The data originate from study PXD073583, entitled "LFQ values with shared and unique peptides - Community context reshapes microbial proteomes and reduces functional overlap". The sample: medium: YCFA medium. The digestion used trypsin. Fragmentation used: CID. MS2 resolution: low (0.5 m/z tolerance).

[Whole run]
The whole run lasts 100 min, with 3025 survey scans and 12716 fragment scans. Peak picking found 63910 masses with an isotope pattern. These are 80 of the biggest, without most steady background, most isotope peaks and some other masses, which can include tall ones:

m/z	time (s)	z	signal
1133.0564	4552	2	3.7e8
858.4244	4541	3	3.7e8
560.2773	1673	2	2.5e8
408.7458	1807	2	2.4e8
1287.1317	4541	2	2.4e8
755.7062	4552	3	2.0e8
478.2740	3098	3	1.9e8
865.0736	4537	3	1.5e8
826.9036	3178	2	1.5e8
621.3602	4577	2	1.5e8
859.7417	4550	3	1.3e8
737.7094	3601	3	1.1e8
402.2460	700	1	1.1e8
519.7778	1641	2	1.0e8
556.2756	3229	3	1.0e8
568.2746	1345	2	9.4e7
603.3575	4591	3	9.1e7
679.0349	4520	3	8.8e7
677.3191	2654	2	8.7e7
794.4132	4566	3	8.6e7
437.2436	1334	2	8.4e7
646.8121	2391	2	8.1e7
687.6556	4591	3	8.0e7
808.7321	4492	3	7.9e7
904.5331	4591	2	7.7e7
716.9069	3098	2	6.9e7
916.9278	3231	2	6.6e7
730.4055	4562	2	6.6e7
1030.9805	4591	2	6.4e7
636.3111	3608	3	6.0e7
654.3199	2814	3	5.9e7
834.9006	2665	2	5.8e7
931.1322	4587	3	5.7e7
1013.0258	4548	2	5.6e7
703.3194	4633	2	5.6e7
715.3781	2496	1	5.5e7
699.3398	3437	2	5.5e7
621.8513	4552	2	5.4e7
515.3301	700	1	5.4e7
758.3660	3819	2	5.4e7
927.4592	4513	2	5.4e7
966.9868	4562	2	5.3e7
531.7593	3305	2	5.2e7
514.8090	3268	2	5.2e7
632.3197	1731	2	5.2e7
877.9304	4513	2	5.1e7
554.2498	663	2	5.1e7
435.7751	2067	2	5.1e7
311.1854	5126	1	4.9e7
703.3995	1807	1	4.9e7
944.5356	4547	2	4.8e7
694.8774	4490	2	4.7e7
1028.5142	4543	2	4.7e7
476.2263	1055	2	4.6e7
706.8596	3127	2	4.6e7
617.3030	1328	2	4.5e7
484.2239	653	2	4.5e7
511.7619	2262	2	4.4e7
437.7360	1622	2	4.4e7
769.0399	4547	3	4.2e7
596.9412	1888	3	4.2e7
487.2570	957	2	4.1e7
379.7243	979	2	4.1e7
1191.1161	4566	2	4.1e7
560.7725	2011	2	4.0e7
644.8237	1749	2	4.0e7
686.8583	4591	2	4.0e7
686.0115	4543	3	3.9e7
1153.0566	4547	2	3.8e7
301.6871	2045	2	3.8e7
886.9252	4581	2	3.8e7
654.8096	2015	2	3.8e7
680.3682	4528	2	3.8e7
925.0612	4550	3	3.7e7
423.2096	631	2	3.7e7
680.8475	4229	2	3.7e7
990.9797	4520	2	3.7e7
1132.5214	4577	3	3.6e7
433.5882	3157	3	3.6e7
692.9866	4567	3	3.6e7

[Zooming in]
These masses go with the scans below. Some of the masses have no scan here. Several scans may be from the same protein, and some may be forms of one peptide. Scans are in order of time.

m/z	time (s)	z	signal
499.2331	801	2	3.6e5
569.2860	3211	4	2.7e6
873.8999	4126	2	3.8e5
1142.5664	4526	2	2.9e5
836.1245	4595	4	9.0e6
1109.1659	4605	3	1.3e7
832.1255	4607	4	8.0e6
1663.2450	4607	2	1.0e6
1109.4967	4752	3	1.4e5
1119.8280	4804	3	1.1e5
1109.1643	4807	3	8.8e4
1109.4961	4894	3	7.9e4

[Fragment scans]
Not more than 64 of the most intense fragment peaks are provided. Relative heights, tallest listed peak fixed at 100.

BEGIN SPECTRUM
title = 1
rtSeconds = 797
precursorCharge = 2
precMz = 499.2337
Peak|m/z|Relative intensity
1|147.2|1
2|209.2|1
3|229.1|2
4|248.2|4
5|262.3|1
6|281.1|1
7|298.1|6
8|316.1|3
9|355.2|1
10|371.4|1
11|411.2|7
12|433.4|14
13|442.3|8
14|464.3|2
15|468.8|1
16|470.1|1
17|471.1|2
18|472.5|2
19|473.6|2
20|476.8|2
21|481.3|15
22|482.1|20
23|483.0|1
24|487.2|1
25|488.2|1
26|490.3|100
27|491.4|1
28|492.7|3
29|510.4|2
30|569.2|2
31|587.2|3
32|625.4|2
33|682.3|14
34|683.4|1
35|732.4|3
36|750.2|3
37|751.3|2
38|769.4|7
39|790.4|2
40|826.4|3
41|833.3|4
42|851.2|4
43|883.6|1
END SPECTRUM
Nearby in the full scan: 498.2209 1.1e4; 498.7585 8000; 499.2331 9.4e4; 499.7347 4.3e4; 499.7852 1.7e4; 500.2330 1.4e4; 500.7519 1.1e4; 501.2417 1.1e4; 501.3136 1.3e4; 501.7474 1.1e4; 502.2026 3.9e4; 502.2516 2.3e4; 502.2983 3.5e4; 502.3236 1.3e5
Fragment matches: 248.2 y2; 411.2 y3; 682.3 y6; 769.4 y7; 826.4 y8; 442.3 y9^2; 229.1 b4; 316.1 b5; 488.2 b7; 587.2 b8; 750.2 b9; 433.4 y9-H2O^2; 298.1 b5-H2O; 569.2 b8-H2O; 732.4 b9-H2O; 833.3 b10-H2O; 490.3 precursor-H2O^2; 683.4 y6+i
Potential peptides:
1) GGGGSGDVYTK [0.99]
Protein: Beta-glucosidase (SAMN02745229_02965, A0A1M6AHR0, Butyrivibrio fibrisolvens)

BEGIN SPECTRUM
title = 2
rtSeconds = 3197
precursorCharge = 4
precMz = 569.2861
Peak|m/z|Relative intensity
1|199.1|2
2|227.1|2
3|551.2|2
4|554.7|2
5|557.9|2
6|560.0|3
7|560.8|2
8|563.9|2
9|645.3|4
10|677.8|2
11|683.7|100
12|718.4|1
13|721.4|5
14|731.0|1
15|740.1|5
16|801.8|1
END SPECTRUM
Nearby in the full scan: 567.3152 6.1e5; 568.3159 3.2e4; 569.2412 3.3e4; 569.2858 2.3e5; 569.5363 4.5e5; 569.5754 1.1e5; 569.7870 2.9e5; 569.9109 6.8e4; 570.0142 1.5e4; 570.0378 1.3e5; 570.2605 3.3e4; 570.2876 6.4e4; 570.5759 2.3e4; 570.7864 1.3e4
Fragment matches: -
Potential peptides: unknown

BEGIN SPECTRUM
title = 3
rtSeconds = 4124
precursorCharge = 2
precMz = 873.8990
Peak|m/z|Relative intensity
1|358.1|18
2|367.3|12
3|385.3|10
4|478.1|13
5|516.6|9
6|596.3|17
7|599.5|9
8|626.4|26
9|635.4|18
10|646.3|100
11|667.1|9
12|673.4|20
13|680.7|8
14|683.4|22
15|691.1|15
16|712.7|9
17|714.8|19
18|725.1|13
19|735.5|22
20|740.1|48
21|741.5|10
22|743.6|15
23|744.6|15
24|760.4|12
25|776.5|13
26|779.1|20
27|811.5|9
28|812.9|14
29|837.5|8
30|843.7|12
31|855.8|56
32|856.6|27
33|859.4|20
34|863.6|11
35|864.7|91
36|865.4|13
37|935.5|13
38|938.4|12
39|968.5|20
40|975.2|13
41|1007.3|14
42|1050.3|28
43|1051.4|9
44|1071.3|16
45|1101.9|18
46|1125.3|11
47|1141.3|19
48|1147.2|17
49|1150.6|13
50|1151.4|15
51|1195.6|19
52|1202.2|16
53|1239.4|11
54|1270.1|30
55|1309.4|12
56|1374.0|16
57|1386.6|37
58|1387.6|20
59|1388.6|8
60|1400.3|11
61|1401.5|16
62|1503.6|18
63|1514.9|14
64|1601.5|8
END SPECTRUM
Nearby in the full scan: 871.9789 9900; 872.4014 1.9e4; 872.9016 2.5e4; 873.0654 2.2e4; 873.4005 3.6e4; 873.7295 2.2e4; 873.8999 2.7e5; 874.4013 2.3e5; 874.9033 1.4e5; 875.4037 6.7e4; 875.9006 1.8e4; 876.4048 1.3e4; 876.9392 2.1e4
Fragment matches: 478.1 y4; 735.5 y6; 935.5 y8; 1050.3 y9; 1151.4 y10; 596.3 b5; 1051.4 y9+i
Potential peptides:
1) GDFYLTDAEQEMISK [0.99]
Protein: Beta-glucosidase (SAMN02745229_02965, A0A1M6AHR0, Butyrivibrio fibrisolvens)

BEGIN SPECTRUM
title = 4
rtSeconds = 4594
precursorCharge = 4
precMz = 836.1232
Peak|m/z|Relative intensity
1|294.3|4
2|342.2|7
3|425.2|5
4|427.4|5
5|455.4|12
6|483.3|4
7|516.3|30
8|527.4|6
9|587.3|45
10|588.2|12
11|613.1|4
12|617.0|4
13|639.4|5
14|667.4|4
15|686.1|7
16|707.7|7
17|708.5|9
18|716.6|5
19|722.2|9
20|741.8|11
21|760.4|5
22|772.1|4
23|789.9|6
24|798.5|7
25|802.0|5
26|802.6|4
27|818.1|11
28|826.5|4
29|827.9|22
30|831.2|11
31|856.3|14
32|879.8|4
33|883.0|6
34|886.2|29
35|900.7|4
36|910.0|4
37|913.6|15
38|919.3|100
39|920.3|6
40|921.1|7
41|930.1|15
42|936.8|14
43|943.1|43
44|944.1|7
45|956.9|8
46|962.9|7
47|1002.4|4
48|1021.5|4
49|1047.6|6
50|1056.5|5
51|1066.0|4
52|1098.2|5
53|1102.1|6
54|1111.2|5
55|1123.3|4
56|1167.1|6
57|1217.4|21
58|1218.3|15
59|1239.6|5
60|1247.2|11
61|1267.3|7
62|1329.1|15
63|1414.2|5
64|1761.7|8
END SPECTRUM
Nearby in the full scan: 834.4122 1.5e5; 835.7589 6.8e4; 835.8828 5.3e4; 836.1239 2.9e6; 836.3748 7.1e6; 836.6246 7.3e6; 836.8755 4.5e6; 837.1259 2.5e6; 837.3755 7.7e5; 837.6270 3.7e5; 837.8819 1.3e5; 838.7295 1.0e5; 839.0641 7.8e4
Fragment matches: 516.3 y4; 587.3 y5; 294.3 y5^2; 425.2 y7^2; 527.4 y9^2; 741.8 y13^2; 798.5 y14^2; 856.3 y15^2; 1111.2 y19^2; 483.3 b5; 1247.2 b23^2; 919.3 b25^3; 1102.1 y19-H2O^2; 639.4 b7-H2O; 455.4 a5; 760.4 a8; 588.2 y5+i
Potential peptides:
1) VNAVVSSMDAFYEAFDIQEGDGM(+15.99)YVAPEDR [0.75]
2) VNAVVSSM(+15.99)DAFYEAFDIQEGDGMYVAPEDR [0.10]
The site of the modification is ambiguous.
Protein: Putative endopeptidase (SAMN02745229_03745, A0A1M6EM26, Butyrivibrio fibrisolvens)

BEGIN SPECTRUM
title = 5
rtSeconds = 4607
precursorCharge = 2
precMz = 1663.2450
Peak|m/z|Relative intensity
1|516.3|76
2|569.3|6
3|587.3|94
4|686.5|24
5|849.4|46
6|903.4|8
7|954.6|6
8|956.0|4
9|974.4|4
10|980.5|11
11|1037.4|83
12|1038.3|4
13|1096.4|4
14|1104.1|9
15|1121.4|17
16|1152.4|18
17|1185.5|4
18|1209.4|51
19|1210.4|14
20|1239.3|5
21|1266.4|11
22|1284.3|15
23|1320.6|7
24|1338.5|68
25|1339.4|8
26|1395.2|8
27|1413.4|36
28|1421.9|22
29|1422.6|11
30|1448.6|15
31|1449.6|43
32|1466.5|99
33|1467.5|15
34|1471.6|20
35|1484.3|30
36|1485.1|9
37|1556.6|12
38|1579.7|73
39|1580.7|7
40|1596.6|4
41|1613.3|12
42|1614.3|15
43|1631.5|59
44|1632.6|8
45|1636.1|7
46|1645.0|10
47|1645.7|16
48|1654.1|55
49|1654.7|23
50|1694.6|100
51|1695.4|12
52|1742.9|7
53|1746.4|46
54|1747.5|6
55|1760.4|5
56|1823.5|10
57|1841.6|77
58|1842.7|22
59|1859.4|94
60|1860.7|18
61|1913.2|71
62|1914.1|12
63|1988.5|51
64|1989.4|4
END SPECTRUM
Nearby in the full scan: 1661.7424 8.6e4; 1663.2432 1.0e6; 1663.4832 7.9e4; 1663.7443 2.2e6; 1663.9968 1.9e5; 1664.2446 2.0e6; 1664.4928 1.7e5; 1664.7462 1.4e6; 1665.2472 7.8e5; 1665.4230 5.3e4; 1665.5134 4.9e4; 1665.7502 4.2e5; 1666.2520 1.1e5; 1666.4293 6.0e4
Fragment matches: 516.3 y4; 587.3 y5; 686.5 y6; 849.4 y7; 980.5 y8; 1037.4 y9; 1152.4 y10; 1209.4 y11; 1338.5 y12; 1466.5 y13; 1579.7 y14; 1694.6 y15; 1841.6 y16; 1421.9 y25^2; 1471.6 y26^2; 1556.6 y28^2; 903.4 b9; 974.4 b10; 1121.4 b11; 1284.3 b12; 1413.4 b13; 1631.5 b15; 569.3 y5-H2O; 1320.6 y12-H2O; 1448.6 y13-H2O; 1266.4 b12-H2O; 1654.1 precursor-H2O^2; 1038.3 y9+i; 1210.4 y11+i; 1339.4 y12+i; 1580.7 y14+i; 1632.6 b15+i; 1695.4 y15+i; 1842.7 y16+i
Potential peptides:
1) VNAVVSSMDAFYEAFDIQEGDGMYVAPEDR [0.99]
Protein: Putative endopeptidase (SAMN02745229_03745, A0A1M6EM26, Butyrivibrio fibrisolvens)

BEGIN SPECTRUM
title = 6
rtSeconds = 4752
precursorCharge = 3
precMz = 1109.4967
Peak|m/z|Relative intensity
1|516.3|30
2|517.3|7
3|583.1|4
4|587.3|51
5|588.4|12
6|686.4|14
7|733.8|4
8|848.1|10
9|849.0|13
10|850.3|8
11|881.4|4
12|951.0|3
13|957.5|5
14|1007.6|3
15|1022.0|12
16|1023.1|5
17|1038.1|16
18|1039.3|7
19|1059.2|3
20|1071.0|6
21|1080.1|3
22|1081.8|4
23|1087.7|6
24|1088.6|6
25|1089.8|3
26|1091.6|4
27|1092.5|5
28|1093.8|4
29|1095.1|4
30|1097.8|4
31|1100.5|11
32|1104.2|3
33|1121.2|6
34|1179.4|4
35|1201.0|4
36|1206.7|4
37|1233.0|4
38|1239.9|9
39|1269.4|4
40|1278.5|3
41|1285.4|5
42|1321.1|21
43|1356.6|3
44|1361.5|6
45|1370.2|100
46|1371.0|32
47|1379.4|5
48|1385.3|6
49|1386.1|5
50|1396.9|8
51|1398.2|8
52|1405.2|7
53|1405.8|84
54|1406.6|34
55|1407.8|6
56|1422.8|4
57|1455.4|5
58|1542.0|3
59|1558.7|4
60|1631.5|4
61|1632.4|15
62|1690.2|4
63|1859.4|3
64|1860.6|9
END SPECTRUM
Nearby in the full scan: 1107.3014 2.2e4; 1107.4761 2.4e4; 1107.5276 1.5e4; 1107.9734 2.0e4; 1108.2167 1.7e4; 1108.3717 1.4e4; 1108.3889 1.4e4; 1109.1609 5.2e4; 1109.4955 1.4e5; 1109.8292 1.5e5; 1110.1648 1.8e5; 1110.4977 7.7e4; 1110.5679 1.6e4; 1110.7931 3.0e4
Fragment matches: 516.3 y4; 587.3 y5; 686.4 y6; 848.1 y15^2; 1059.2 b19^2; 1087.7 b20^2; 1370.2 b25^2; 1405.8 b26^2; 517.3 y4+i; 588.4 y5+i
Potential peptides:
1) VNAVVSSMDAFYEAFDIQEGDGMYVAPEDR selected as M+1 [0.75]
2) VN(+0.98)AVVSSMDAFYEAFDIQEGDGMYVAPEDR [0.05]
Protein: Putative endopeptidase (SAMN02745229_03745, A0A1M6EM26, Butyrivibrio fibrisolvens)

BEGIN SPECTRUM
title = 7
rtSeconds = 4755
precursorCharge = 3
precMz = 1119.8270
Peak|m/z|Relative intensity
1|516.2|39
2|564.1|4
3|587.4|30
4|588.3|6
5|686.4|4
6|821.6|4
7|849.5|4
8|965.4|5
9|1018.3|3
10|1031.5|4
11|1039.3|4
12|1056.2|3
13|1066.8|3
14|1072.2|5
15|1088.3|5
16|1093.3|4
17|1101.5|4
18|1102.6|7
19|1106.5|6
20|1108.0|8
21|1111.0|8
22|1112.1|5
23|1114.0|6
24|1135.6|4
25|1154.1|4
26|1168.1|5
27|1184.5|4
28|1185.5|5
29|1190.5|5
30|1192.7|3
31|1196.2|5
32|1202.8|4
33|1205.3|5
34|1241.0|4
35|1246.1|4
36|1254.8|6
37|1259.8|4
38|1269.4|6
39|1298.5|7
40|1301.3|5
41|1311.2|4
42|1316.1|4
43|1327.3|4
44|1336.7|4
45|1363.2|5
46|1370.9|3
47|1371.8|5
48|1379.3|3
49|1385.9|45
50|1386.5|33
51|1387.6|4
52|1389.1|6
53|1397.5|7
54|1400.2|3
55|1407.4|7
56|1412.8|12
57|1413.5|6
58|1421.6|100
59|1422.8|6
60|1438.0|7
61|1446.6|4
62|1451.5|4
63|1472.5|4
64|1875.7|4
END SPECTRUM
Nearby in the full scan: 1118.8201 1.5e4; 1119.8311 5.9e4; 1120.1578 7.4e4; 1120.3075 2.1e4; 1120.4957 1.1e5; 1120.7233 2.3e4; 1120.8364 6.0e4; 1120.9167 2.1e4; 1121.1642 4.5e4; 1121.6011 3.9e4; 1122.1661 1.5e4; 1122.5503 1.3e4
Against scan 5, this peptide measures about 31.98 Da heavier. The peaks in common include scan 5's y4, y5, y6 and y7. Shifted by that mass, divided by the ion's charge: scan 5's y25^2 to 1438.0.
Fragment matches: 516.2 y4; 587.4 y5; 686.4 y6; 849.5 y7; 1111.0 y19^2; 1184.5 y20^2; 1438.0 y25^2; 1385.9 b25^2; 1421.6 b26^2; 1412.8 b26-H2O^2; 588.3 y5+i
Potential peptides:
1) VNAVVSSM(+15.99)DAFYEAFDIQEGDGM(+15.99)YVAPEDR [0.90]
Protein: Putative endopeptidase (SAMN02745229_03745, A0A1M6EM26, Butyrivibrio fibrisolvens)

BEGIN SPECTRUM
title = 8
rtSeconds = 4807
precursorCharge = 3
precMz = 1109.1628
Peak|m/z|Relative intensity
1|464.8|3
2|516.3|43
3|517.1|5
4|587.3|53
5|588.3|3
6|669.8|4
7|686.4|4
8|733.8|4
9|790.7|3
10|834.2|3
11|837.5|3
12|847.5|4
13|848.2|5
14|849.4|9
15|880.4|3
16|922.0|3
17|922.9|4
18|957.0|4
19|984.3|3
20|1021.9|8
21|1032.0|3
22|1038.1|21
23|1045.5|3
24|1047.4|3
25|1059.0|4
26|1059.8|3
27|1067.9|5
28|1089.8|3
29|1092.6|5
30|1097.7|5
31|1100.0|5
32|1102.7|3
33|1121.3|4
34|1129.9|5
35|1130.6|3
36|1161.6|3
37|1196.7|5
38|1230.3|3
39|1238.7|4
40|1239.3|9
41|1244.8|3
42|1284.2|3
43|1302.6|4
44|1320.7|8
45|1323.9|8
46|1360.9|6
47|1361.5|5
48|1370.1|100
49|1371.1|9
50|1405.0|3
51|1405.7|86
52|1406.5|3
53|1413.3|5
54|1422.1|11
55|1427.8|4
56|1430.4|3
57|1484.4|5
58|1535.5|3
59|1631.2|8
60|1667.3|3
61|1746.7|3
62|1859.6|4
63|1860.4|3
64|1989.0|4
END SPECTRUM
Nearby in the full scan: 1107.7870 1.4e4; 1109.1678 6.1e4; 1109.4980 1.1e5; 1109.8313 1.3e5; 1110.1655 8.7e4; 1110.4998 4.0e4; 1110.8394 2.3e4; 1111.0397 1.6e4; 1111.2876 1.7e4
Same neutral mass as scan 5, at another charge, but 3 min later. Shared peaks include that scan's y4, y5, y6, y7 and y25^2.
Fragment matches: 516.3 y4; 587.3 y5; 686.4 y6; 849.4 y7; 669.8 y12^2; 848.2 y15^2; 957.0 y17^2; 1422.1 y25^2; 1746.7 b16; 1059.0 b19^2; 1239.3 b23^2; 1320.7 b24^2; 1370.1 b25^2; 1405.7 b26^2; 517.1 y4+i; 588.3 y5+i
Potential peptides:
1) VNAVVSSMDAFYEAFDIQEGDGMYVAPEDR [0.90]
Protein: Putative endopeptidase (SAMN02745229_03745, A0A1M6EM26, Butyrivibrio fibrisolvens)

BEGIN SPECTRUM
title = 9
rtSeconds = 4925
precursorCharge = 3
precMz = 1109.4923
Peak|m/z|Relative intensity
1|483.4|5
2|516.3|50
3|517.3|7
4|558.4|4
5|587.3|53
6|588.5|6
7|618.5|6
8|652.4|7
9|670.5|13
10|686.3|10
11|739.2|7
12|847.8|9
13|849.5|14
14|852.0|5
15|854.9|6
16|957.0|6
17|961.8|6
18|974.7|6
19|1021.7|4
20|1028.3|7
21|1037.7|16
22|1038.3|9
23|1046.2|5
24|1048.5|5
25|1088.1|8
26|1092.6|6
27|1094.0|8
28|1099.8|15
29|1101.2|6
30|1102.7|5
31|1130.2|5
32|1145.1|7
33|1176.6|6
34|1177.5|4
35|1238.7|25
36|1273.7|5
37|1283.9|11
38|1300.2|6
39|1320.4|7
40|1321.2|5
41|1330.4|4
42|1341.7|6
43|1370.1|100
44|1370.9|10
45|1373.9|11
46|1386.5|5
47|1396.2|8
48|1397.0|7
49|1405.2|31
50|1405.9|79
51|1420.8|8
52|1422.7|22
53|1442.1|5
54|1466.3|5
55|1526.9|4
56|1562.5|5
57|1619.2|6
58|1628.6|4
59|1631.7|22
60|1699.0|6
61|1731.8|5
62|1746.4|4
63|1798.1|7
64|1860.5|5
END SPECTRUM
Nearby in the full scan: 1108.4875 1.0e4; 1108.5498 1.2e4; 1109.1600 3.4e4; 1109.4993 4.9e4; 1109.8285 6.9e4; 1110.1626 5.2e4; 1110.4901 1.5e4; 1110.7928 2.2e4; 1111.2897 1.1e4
Fragment matches: 516.3 y4; 587.3 y5; 686.3 y6; 849.5 y7; 1037.7 y9; 847.8 y15^2; 957.0 y17^2; 1021.7 y18^2; 1176.6 y20^2; 483.4 b5; 974.7 b10; 1631.7 b15; 1145.1 b21^2; 1370.1 b25^2; 1405.9 b26^2; 517.3 y4+i; 588.5 y5+i
Potential peptides:
1) VNAVVSSMDAFYEAFDIQEGDGMYVAPEDR selected as M+1 [0.90]
Protein: Putative endopeptidase (SAMN02745229_03745, A0A1M6EM26, Butyrivibrio fibrisolvens)

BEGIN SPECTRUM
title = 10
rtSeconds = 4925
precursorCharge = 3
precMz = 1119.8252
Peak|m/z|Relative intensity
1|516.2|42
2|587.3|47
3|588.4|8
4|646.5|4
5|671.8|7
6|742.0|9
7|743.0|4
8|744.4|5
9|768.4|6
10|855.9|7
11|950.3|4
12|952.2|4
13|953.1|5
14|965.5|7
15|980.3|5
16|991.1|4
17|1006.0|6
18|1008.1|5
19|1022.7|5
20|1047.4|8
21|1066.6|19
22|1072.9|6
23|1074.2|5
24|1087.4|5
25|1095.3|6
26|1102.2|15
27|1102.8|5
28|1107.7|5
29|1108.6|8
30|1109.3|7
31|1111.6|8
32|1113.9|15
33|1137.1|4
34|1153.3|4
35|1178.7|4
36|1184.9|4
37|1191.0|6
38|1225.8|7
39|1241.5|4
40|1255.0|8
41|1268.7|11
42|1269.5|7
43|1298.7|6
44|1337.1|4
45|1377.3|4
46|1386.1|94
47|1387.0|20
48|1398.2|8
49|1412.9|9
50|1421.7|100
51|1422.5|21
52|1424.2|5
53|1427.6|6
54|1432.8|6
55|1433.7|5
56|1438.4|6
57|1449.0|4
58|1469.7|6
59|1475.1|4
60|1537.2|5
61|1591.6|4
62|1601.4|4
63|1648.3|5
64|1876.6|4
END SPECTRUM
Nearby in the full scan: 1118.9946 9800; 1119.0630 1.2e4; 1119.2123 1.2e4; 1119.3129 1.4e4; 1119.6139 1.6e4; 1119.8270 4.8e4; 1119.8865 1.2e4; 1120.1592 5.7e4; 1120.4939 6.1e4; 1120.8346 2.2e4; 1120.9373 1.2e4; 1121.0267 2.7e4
The same precursor as scan 7, but 3 min later. The peaks in common include that scan's b25^2, b26^2, y4, y5 and y25^2.
Fragment matches: 516.2 y4; 587.3 y5; 742.0 y13^2; 855.9 y15^2; 1438.4 y25^2; 1537.2 y27^2; 1153.3 b21^2; 1255.0 b23^2; 1386.1 b25^2; 1421.7 b26^2; 1102.2 y19-H2O^2; 1268.7 y22-H2O^2; 1377.3 b25-H2O^2; 1412.9 b26-H2O^2; 1113.9 precursor-H2O^3; 588.4 y5+i
Potential peptides:
1) VNAVVSSM(+15.99)DAFYEAFDIQEGDGM(+15.99)YVAPEDR [0.90]
Protein: Putative endopeptidase (SAMN02745229_03745, A0A1M6EM26, Butyrivibrio fibrisolvens)

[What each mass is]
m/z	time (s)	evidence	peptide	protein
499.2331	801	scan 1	GGGGSGDVYTK	Beta-glucosidase (A0A1M6AHR0)
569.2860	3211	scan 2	unlabelled	-
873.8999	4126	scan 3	GDFYLTDAEQEMISK	Beta-glucosidase (A0A1M6AHR0)
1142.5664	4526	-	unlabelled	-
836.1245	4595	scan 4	VNAVVSSMDAFYEAFDIQEGDGM(+15.99)YVAPEDR (site uncertain)	Putative endopeptidase (A0A1M6EM26)
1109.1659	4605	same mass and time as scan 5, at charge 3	VNAVVSSMDAFYEAFDIQEGDGMYVAPEDR	Putative endopeptidase (A0A1M6EM26)
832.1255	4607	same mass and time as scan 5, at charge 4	VNAVVSSMDAFYEAFDIQEGDGMYVAPEDR	Putative endopeptidase (A0A1M6EM26)
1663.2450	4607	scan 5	VNAVVSSMDAFYEAFDIQEGDGMYVAPEDR	Putative endopeptidase (A0A1M6EM26)
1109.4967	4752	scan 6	VNAVVSSMDAFYEAFDIQEGDGMYVAPEDR selected as M+1 (modification uncertain)	Putative endopeptidase (A0A1M6EM26)
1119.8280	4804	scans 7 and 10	VNAVVSSM(+15.99)DAFYEAFDIQEGDGM(+15.99)YVAPEDR	Putative endopeptidase (A0A1M6EM26)
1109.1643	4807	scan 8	VNAVVSSMDAFYEAFDIQEGDGMYVAPEDR	Putative endopeptidase (A0A1M6EM26)
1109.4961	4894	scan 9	VNAVVSSMDAFYEAFDIQEGDGMYVAPEDR selected as M+1	Putative endopeptidase (A0A1M6EM26)

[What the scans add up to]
- Scans 1 and 3: 2 peptides of Beta-glucosidase (SAMN02745229_02965, A0A1M6AHR0, Butyrivibrio fibrisolvens). These scans cover residues 70-80 and 184-198 of its 804 residues.